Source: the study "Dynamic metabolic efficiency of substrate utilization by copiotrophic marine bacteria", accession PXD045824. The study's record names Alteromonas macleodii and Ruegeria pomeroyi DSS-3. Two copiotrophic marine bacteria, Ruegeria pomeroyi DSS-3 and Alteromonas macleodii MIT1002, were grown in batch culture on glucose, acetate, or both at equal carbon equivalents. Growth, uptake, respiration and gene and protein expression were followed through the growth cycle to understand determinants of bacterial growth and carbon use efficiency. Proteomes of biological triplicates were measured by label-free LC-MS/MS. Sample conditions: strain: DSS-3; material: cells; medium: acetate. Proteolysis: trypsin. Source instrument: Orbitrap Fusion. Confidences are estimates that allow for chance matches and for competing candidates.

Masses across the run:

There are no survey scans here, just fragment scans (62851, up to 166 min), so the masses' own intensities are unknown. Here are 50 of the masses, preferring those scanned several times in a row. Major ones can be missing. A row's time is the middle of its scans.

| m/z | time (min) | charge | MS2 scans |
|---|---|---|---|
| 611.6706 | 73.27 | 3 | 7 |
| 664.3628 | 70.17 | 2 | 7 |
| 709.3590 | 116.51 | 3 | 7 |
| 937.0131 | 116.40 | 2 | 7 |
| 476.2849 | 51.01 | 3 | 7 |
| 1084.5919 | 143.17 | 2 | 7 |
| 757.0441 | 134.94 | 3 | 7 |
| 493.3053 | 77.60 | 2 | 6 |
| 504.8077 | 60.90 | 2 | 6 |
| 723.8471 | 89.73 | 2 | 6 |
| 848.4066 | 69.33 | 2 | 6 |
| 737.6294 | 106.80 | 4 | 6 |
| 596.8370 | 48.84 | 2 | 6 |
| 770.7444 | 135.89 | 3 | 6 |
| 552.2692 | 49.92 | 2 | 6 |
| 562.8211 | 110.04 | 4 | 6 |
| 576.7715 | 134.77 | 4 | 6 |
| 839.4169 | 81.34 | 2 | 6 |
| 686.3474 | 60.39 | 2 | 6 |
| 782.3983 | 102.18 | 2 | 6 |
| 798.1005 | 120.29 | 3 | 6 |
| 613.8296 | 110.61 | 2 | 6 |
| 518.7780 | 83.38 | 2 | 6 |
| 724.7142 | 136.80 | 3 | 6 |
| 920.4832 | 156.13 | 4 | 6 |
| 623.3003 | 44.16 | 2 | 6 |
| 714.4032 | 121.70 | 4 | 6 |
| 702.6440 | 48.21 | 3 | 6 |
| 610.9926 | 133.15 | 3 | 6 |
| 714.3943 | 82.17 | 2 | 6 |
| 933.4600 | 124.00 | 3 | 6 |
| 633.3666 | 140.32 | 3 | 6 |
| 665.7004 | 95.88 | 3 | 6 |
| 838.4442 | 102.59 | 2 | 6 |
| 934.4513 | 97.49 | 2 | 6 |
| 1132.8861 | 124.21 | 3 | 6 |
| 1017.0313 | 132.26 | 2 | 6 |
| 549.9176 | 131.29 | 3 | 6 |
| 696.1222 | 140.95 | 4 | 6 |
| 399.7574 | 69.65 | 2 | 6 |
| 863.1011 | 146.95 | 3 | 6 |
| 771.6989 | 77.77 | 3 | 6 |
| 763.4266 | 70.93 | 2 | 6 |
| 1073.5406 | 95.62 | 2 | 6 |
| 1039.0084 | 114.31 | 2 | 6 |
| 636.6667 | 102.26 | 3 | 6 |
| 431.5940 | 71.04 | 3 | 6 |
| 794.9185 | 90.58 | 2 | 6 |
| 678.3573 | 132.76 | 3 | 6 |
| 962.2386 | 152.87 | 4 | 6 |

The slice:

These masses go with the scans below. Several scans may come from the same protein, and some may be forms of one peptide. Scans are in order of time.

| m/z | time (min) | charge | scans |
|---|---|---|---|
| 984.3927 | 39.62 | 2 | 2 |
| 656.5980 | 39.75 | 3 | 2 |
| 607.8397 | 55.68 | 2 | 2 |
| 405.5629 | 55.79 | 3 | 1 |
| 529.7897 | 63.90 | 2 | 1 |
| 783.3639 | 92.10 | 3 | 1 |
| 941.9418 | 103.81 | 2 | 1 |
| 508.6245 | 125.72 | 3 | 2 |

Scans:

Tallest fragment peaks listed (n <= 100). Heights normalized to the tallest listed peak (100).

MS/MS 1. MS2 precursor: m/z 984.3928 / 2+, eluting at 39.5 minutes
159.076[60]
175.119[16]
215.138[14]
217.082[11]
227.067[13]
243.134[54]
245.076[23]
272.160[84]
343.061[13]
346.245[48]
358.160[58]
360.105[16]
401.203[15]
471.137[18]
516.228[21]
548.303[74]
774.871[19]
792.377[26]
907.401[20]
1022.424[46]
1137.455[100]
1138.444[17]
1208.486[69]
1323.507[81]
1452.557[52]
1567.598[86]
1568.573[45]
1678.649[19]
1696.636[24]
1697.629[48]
Peak assignments: [(346.25, "y3 +AKK"), (548.30, "y5 +SD"), (792.38, "y7 +ED"), (907.40, "y8 +D"), (1022.42, "y9 +D"), (1137.46, "y10 +D"), (1208.49, "y11 +A"), (1323.51, "y12 +D"), (1452.56, "y13 +E"), (1567.60, "y14 +D"), (1696.64, "y15 +E"), (159.08, "b2 +SA"), (272.16, "b3 +L"), (401.20, "b4 +E"), (516.23, "b5 +D"), (215.14, "internal LE-CO"), (217.08, "internal ED-CO"), (227.07, "internal ED-H2O"), (243.13, "internal LE"), (245.08, "internal ED"), (358.16, "internal LED"), (360.11, "internal DED"), (1697.63, "y15 isotope")]
Suggested sequence: SALEDEDADDDEDSDAKK, 99%
Source protein: site-specific DNA-methyltransferase (adenine-specific) (hsdM, Q5LPW6)

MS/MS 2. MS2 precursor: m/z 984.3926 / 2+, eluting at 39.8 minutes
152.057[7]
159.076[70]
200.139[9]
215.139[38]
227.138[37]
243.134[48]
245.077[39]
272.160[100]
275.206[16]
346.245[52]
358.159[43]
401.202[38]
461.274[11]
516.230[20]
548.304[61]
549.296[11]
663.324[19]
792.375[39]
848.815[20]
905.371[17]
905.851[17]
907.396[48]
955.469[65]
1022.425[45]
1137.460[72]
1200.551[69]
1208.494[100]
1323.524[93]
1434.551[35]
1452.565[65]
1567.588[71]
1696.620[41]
Same precursor as scan 1 and at about the same time. The peaks in common include scan 1's y8, y9, y10, y11, y12, y13, y14 and y15.
Peak assignments: [(275.21, "y2 +KK"), (346.25, "y3 +A"), (461.27, "y4 +D"), (548.30, "y5 +S"), (663.32, "y6 +D"), (792.38, "y7 +E"), (907.40, "y8 +D"), (1022.43, "y9 +D"), (1137.46, "y10 +D"), (1208.49, "y11 +A"), (1323.52, "y12 +D"), (1452.57, "y13 +E"), (1567.59, "y14 +D"), (1696.62, "y15 +E"), (848.82, "y15^2"), (905.37, "y16^2 +L"), (159.08, "b2 +SA"), (272.16, "b3 +L"), (401.20, "b4 +E"), (516.23, "b5 +D"), (1434.55, "y13-H2O"), (200.14, "internal AK"), (215.14, "internal LE-CO"), (243.13, "internal LE"), (245.08, "internal ED"), (358.16, "internal LED")]
Suggested sequence: SALEDEDADDDEDSDAKK, 99%
Source protein: site-specific DNA-methyltransferase (adenine-specific) (hsdM, Q5LPW6)

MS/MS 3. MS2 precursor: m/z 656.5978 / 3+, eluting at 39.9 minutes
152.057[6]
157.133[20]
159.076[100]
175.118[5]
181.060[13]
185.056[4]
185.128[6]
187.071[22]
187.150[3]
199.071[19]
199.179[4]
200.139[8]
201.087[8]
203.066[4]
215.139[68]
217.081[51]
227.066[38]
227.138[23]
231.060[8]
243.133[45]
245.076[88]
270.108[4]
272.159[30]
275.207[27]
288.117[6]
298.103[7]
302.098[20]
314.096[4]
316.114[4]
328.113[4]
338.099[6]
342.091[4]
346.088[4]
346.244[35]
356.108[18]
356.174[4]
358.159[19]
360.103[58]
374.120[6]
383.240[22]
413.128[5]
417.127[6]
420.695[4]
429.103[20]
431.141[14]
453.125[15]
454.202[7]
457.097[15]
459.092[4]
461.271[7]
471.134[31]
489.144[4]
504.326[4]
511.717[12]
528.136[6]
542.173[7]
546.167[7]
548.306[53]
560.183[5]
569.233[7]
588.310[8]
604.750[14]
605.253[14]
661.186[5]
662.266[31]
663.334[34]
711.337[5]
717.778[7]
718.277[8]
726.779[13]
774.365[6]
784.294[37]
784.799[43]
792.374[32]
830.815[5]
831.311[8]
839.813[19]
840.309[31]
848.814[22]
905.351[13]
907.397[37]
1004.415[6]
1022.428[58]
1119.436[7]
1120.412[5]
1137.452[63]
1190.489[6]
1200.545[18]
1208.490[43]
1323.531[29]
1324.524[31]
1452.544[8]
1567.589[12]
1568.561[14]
The same neutral mass as scan 1, at another charge and at about the same time. Recurring here: scan 1's y7, y8, y9, y10, y11, y12, y13 and y14.
Peak assignments: [(275.21, "y2 +KK"), (346.24, "y3 +A"), (461.27, "y4 +D"), (548.31, "y5 +S"), (663.33, "y6 +D"), (792.37, "y7 +E"), (907.40, "y8 +D"), (454.20, "y8^2"), (1022.43, "y9 +D"), (511.72, "y9^2"), (1137.45, "y10 +D"), (569.23, "y10^2"), (1208.49, "y11 +A"), (604.75, "y11^2"), (1323.53, "y12 +D"), (662.27, "y12^2"), (1452.54, "y13 +E"), (726.78, "y13^2"), (1567.59, "y14 +D"), (784.29, "y14^2"), (848.81, "y15^2 +E"), (905.35, "y16^2 +L"), (159.08, "b2 +SA"), (272.16, "b3 +L"), (774.37, "y7-H2O"), (1004.42, "y9-H2O"), (1119.44, "y10-H2O"), (1120.41, "y10-NH3"), (1190.49, "y11-H2O"), (717.78, "y13-H2O^2"), (718.28, "y13-NH3^2"), (839.81, "y15-H2O^2"), (840.31, "y15-NH3^2"), (157.13, "internal AL-CO"), (185.06, "internal DS-H2O"), (185.13, "internal AL"), (187.07, "internal DA"), (200.14, "internal AK"), (203.07, "internal DS"), (215.14, "internal LE-CO"), (217.08, "internal ED-CO"), (227.07, "internal ED-H2O"), (231.06, "internal DD"), (243.13, "internal LE"), (245.08, "internal ED"), (298.10, "internal EDA-H2O"), (302.10, "internal DAD"), (316.11, "internal EDA"), (342.09, "internal DED-H2O"), (346.09, "internal DDD"), (356.11, "internal EDE-H2O"), (358.16, "internal LED"), (360.10, "internal DED"), (374.12, "internal EDE"), (417.13, "internal DADD"), (431.14, "internal DEDA"), (489.14, "internal EDED"), (605.25, "y11^2 isotope"), (784.80, "y14^2 isotope"), (1324.52, "y12 isotope")]
Suggested sequence: SALEDEDADDDEDSDAKK, 99%
Source protein: site-specific DNA-methyltransferase (adenine-specific) (hsdM, Q5LPW6)

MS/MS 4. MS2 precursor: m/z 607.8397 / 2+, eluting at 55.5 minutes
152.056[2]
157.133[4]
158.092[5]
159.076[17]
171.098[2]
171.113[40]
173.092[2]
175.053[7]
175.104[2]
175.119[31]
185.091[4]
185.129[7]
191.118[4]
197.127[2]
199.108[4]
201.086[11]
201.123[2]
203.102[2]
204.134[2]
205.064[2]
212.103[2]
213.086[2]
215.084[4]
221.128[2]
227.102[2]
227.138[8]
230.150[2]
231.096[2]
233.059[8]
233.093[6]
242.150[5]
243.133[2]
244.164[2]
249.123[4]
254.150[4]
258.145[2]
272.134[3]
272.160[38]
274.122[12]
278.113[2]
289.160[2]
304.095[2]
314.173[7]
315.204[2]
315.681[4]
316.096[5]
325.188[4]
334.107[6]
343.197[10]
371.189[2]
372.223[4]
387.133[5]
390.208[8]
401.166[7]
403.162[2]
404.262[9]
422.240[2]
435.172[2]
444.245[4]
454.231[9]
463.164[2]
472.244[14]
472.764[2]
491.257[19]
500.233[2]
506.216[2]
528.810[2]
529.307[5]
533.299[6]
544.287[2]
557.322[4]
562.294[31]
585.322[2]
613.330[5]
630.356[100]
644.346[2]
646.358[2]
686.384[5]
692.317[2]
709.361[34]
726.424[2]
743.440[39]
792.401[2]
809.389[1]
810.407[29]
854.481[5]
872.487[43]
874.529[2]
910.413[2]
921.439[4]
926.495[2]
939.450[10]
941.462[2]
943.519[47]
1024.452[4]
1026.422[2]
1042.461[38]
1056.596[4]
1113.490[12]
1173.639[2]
Peak assignments: [(175.12, "y1 +R"), (404.26, "y3 +TK"), (533.30, "y4 +E"), (630.36, "y5 +P"), (315.68, "y5^2"), (743.44, "y6 +L"), (372.22, "y6^2"), (872.49, "y7 +E"), (943.52, "y8 +A"), (1056.60, "y9 +L"), (528.81, "y9^2"), (557.32, "y10^2 +G"), (159.08, "b2 +TG"), (272.16, "b3 +L"), (343.20, "b4 +A"), (472.24, "b5 +E"), (585.32, "b6 +L"), (158.09, "y1-NH3"), (613.33, "y5-NH3"), (726.42, "y6-NH3"), (854.48, "y7-H2O"), (926.50, "y8-NH3"), (254.15, "b3-H2O"), (325.19, "b4-H2O"), (454.23, "b5-H2O"), (244.16, "a3"), (315.20, "a4"), (444.25, "a5"), (157.13, "internal LA-CO"), (171.11, "internal GL"), (173.09, "internal AE-CO"), (185.13, "internal LA"), (199.11, "internal PE-CO"), (201.09, "internal AE"), (203.10, "internal ET-CO"), (213.09, "internal ET-H2O"), (227.10, "internal PE"), (230.15, "internal TK"), (231.10, "internal ET"), (242.15, "internal GLA"), (243.13, "internal EL"), (314.17, "internal LAE"), (371.19, "internal GLAE")]
Suggested sequence: TGLAELPETKR, 99%
Source protein: site-specific DNA-methyltransferase (adenine-specific) (hsdM, Q5LPW6)

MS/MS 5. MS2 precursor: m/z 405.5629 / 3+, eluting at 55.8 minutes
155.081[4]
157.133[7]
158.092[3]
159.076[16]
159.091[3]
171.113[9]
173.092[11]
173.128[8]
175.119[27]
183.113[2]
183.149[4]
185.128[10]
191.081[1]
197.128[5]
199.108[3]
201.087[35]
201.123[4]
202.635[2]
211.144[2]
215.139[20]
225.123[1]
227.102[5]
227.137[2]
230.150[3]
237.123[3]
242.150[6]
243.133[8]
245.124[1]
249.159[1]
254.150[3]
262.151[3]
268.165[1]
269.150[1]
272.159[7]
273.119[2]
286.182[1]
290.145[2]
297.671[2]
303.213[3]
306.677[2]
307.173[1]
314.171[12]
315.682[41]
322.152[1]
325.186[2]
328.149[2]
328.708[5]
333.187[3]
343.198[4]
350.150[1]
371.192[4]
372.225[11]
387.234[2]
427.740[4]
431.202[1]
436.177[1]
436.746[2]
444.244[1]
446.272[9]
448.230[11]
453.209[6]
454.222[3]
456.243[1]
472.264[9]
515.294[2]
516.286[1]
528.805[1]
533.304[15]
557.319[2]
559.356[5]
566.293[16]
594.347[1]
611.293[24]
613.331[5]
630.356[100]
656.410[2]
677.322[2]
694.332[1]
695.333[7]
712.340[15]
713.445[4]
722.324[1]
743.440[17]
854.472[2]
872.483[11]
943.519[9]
The same neutral mass as scan 4, at another charge and at about the same time. The peaks in common include scan 4's y5, y5^2, y6, y6^2, y7, y8, y9^2 and y10^2.
Peak assignments: [(175.12, "y1 +R"), (303.21, "y2 +K"), (202.64, "y3^2 +T"), (533.30, "y4 +E"), (630.36, "y5 +P"), (315.68, "y5^2"), (743.44, "y6 +L"), (372.23, "y6^2"), (872.48, "y7 +E"), (436.75, "y7^2"), (943.52, "y8 +A"), (472.26, "y8^2"), (528.81, "y9^2 +L"), (557.32, "y10^2 +G"), (159.08, "b2 +TG"), (272.16, "b3 +L"), (343.20, "b4 +A"), (158.09, "y1-NH3"), (387.23, "y3-NH3"), (515.29, "y4-H2O"), (613.33, "y5-NH3"), (306.68, "y5-H2O^2"), (854.47, "y7-H2O"), (427.74, "y7-H2O^2"), (254.15, "b3-H2O"), (325.19, "b4-H2O"), (157.13, "internal LA-CO"), (171.11, "internal GL"), (173.09, "internal AE-CO"), (183.15, "internal LP-CO"), (185.13, "internal LA"), (199.11, "internal PE-CO"), (201.09, "internal AE"), (211.14, "internal LP"), (215.14, "internal EL-CO"), (225.12, "internal EL-H2O"), (227.10, "internal PE"), (230.15, "internal TK"), (242.15, "internal GLA"), (243.13, "internal EL"), (314.17, "internal LAE"), (328.15, "internal PET"), (371.19, "internal GLAE"), (456.24, "internal PETK")]
Suggested sequence: TGLAELPETKR, 99%
Source protein: site-specific DNA-methyltransferase (adenine-specific) (hsdM, Q5LPW6)

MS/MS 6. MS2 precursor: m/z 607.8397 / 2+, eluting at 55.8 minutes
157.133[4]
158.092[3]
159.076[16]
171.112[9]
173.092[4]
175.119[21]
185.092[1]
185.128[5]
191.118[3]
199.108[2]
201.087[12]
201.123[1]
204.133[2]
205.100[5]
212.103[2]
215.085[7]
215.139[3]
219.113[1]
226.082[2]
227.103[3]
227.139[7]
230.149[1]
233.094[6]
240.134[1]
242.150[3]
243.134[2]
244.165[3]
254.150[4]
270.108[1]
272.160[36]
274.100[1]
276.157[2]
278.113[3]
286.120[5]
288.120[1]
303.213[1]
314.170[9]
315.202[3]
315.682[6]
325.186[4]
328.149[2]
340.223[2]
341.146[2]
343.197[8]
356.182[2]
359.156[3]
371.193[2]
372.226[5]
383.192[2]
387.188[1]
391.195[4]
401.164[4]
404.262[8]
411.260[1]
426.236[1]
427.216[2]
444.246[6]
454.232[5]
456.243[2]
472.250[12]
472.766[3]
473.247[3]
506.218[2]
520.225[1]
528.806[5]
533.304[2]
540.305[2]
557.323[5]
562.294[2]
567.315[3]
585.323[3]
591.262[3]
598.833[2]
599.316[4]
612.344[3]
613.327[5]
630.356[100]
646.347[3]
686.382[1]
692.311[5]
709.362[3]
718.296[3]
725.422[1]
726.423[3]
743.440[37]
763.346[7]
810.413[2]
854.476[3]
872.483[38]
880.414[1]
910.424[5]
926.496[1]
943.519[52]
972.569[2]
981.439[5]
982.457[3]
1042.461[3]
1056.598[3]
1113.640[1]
The same precursor as scan 4 and at about the same time. Recurring here: that scan's y5, y5^2, y6, y6^2, y7, y8, y9 and y9^2.
Peak assignments: [(175.12, "y1 +R"), (303.21, "y2 +K"), (404.26, "y3 +T"), (533.30, "y4 +E"), (630.36, "y5 +P"), (315.68, "y5^2"), (743.44, "y6 +L"), (372.23, "y6^2"), (872.48, "y7 +E"), (943.52, "y8 +A"), (1056.60, "y9 +L"), (528.81, "y9^2"), (159.08, "b2 +TG"), (272.16, "b3 +L"), (343.20, "b4 +A"), (585.32, "b6 +EL"), (158.09, "y1-NH3"), (612.34, "y5-H2O"), (613.33, "y5-NH3"), (854.48, "y7-H2O"), (926.50, "y8-NH3"), (254.15, "b3-H2O"), (325.19, "b4-H2O"), (454.23, "b5-H2O"), (567.32, "b6-H2O"), (244.17, "a3"), (315.20, "a4"), (598.83, "p-H2O^2"), (157.13, "internal LA-CO"), (171.11, "internal GL"), (173.09, "internal AE-CO"), (185.13, "internal LA"), (199.11, "internal PE-CO"), (201.09, "internal AE"), (215.14, "internal EL-CO"), (227.10, "internal PE"), (230.15, "internal TK"), (242.15, "internal GLA"), (243.13, "internal EL"), (314.17, "internal LAE"), (328.15, "internal PET"), (371.19, "internal GLAE"), (456.24, "internal PETK")]
Suggested sequence: TGLAELPETKR, 99%
Source protein: site-specific DNA-methyltransferase (adenine-specific) (hsdM, Q5LPW6)

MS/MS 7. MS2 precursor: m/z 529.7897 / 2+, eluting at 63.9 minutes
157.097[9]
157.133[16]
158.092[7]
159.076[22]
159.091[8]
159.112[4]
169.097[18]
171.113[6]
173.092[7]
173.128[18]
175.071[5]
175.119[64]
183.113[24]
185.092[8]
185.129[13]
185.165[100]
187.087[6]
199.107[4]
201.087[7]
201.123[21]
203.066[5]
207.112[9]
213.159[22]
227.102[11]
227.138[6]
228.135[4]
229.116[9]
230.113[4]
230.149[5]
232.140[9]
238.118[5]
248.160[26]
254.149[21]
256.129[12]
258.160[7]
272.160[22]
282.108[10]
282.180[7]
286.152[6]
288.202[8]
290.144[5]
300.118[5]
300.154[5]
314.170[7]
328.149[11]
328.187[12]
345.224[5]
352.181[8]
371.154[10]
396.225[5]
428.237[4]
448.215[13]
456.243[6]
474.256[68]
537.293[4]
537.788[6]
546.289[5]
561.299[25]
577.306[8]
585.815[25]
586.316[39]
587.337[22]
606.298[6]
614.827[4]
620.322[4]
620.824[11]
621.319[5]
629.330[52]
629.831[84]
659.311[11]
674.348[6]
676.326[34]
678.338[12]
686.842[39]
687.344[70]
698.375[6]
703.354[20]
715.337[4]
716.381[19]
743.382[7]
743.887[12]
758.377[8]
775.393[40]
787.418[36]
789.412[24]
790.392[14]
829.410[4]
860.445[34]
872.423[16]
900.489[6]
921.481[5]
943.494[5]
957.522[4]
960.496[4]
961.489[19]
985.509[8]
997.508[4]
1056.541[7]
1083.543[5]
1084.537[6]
Against scan 4, the neutral mass is about 156.10 Da lighter. The peaks in common include that scan's b2 and b3. Shifted by that mass: scan 4's y3 to 248.16 (y2 here), y5 to 474.26 (y4 here), y6 to 587.34 (y5 here), y7 to 716.38 (y6 here), y8 to 787.42 (y7 here).
Peak assignments: [(248.16, "y2 +TK"), (474.26, "y4 +PE"), (587.34, "y5 +L"), (716.38, "y6 +E"), (787.42, "y7 +A"), (957.52, "y9 +GL"), (159.08, "b2 +TG"), (272.16, "b3 +L"), (230.15, "y2-H2O"), (456.24, "y4-H2O"), (698.38, "y6-H2O"), (254.15, "b3-H2O")]
Suggested sequence: TGLAELPETK, 99%
Source protein: site-specific DNA-methyltransferase (adenine-specific) (hsdM, Q5LPW6)
Another precursor seems to contribute: VTALDISEGR (2+, m/z 530.79): y1 175.12, b2 201.12, y2 232.14, y4 448.22, y5 561.30, y6 676.33, y7 789.41, y8 860.45, y9 961.49

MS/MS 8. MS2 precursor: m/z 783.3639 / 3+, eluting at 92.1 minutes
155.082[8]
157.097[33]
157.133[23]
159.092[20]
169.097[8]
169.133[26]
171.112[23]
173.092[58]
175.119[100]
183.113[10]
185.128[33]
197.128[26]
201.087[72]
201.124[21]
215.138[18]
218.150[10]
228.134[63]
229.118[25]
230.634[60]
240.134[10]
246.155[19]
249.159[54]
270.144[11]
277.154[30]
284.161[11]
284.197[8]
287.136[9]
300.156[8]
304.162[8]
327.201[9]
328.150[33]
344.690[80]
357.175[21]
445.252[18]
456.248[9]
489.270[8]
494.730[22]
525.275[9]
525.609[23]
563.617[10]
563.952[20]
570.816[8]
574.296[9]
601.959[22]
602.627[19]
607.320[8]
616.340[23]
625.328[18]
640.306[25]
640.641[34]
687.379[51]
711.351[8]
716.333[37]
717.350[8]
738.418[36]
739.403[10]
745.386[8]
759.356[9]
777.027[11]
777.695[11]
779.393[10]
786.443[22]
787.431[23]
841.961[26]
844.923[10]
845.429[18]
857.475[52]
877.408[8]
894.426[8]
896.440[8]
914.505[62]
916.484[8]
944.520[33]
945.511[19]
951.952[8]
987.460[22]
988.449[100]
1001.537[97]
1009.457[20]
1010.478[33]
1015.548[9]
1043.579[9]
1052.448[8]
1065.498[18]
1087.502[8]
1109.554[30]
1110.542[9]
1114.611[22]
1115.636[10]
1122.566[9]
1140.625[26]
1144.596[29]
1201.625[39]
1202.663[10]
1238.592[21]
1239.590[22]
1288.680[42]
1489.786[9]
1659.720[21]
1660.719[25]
Peak assignments: [(175.12, "y1 +R"), (304.16, "y2 +E"), (230.63, "y3^2 +R"), (344.69, "y5^2 +ID"), (916.48, "y7 +LD"), (1015.55, "y8 +V"), (844.92, "y13^2"), (759.36, "y18^3"), (201.09, "b2 +AE"), (1659.72, "b14"), (287.14, "y2-NH3"), (1065.50, "y17-NH3^2"), (173.09, "a2"), (777.03, "p-H2O^3"), (845.43, "y13^2 isotope"), (1660.72, "b14 isotope")]
Suggested sequence: AELDDDDC[Carbamidomethyl]RELVLDIDRER isolated at M+1, 85%; something else, 15%
Source protein: site-specific DNA-methyltransferase (adenine-specific) (hsdM, Q5LPW6)

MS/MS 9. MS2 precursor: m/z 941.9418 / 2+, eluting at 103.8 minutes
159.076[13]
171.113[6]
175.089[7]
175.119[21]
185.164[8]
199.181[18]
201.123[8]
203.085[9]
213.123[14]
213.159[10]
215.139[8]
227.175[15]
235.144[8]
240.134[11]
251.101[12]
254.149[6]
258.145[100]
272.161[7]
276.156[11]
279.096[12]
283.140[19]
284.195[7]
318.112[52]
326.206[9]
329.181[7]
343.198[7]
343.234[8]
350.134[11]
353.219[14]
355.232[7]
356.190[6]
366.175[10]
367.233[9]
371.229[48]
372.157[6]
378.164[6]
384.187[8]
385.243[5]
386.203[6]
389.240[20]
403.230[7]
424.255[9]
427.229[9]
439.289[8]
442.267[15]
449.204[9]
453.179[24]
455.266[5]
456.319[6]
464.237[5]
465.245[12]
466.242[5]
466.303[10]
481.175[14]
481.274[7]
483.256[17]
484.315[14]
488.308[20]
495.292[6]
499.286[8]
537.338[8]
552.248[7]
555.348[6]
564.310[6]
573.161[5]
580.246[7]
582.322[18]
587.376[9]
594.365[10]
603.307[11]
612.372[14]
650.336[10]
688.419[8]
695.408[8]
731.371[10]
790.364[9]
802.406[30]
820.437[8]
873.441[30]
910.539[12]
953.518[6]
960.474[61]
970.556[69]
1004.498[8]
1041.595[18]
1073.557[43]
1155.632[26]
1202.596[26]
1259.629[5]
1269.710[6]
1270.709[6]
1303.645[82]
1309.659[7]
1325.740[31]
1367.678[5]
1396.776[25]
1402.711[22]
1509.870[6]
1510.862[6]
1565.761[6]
Peak assignments: [(175.12, "y1 +R"), (403.23, "y3 +VE"), (603.31, "y5 +AE"), (731.37, "y6 +Q"), (802.41, "y7 +A"), (873.44, "y8 +A"), (960.47, "y9 +S"), (1073.56, "y10 +L"), (1202.60, "y11 +E"), (1303.65, "y12 +T"), (1402.71, "y13 +V"), (1565.76, "y14 +Y"), (203.09, "b2 +MA"), (318.11, "b3 +D"), (481.18, "b4 +Y"), (580.25, "b5 +V"), (386.20, "y3-NH3"), (175.09, "a2"), (453.18, "a4"), (552.25, "a5"), (254.15, "internal LSA-H2O"), (272.16, "internal LSA"), (343.20, "internal LSAA"), (350.13, "internal ADY"), (378.16, "internal DYV"), (449.20, "internal ADYV")]
Suggested sequence: MADYVTELSAAQAEVER, 99%
Source protein: site-specific DNA-methyltransferase (adenine-specific) (hsdM, Q5LPW6)
Another precursor seems to contribute: SAVLLAGLNAPGQTVVIEK (2+, m/z 940.54): b2 159.08, b3 258.15, y2 276.16, b4 371.23, y3 389.24, b5 484.32, y4 488.31, b6 555.35, y5 587.38, b7 612.37, y6 688.42, b10 910.54, y9 970.56, y10 1041.60, y11 1155.63, y13 1325.74, y14 1396.78, y15 1509.87

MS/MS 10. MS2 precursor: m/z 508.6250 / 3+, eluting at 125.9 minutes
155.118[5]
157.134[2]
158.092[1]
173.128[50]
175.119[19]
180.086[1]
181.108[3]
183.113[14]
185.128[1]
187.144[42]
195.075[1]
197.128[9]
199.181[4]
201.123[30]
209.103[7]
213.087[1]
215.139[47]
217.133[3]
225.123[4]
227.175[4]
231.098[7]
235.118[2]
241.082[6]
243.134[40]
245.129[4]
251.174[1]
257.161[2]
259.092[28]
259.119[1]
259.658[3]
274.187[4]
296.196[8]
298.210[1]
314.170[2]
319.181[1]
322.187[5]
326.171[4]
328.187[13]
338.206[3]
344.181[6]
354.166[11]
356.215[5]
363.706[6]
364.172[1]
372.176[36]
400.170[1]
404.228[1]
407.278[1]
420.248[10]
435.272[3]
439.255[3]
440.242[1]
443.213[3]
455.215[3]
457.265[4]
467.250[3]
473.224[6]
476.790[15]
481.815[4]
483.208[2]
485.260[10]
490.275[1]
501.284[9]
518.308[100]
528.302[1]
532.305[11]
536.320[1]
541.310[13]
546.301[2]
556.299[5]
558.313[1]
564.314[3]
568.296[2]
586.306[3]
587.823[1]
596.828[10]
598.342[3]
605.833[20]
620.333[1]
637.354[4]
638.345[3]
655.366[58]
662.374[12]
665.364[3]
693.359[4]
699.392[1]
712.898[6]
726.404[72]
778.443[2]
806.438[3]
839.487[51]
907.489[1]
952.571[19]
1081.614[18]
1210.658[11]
Peak assignments: [(175.12, "y1 +R"), (274.19, "y2 +V"), (518.31, "y4 +PF"), (259.66, "y4^2"), (655.37, "y5 +H"), (328.19, "y5^2"), (726.40, "y6 +A"), (363.71, "y6^2"), (839.49, "y7 +L"), (420.25, "y7^2"), (952.57, "y8 +L"), (476.79, "y8^2"), (1081.61, "y9 +E"), (541.31, "y9^2"), (1210.66, "y10 +E"), (605.83, "y10^2"), (662.37, "y11^2 +L"), (712.90, "y12^2 +T"), (201.12, "b2 +VT"), (158.09, "y1-NH3"), (257.16, "y2-NH3"), (404.23, "y3-NH3"), (501.28, "y4-NH3"), (638.35, "y5-NH3"), (532.31, "y9-H2O^2"), (596.83, "y10-H2O^2"), (183.11, "b2-H2O"), (296.20, "b3-H2O"), (173.13, "a2"), (157.13, "internal LA-CO"), (181.11, "internal AH-CO"), (185.13, "internal LA"), (187.14, "internal TL-CO"), (197.13, "internal TL-H2O"), (199.18, "internal LL-CO"), (209.10, "internal AH"), (215.14, "internal TL"), (217.13, "internal PF-CO"), (225.12, "internal LE-H2O"), (227.18, "internal LL"), (231.10, "internal EE-CO"), (235.12, "internal HP"), (241.08, "internal EE-H2O"), (243.13, "internal LE"), (245.13, "internal PF"), (259.09, "internal EE"), (298.21, "internal LLA"), (322.19, "internal LAH"), (326.17, "internal TLE-H2O"), (338.21, "internal ELL-H2O"), (344.18, "internal TLE"), (354.17, "internal LEE-H2O"), (356.22, "internal ELL"), (372.18, "internal LEE"), (435.27, "internal LLAH"), (473.22, "internal TLEE"), (485.26, "internal LEEL")]
Suggested sequence: VTLEELLAHPFVR, 99%
Source protein: site-specific DNA-methyltransferase (adenine-specific) (hsdM, Q5LPW6)

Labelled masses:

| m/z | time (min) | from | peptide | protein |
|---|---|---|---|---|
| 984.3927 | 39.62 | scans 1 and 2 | SALEDEDADDDEDSDAKK | hsdM |
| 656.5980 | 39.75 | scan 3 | SALEDEDADDDEDSDAKK | hsdM |
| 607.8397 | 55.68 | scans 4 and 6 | TGLAELPETKR | hsdM |
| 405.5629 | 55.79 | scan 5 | TGLAELPETKR | hsdM |
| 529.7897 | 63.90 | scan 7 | TGLAELPETK | hsdM |
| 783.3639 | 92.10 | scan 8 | AELDDDDC[Carbamidomethyl]RELVLDIDRER isolated at M+1 | hsdM |
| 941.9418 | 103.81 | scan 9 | MADYVTELSAAQAEVER | hsdM |
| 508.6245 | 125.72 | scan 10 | VTLEELLAHPFVR | hsdM |

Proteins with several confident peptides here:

- Scans 1, 2, 3, 4, 5, 6, 7, 8, 9 and 10: 6 peptides of site-specific DNA-methyltransferase (adenine-specific) (hsdM, Q5LPW6). These scans cover residues 562-572, 635-652, 656-668, 671-687 and 827-845 of its 900 residues.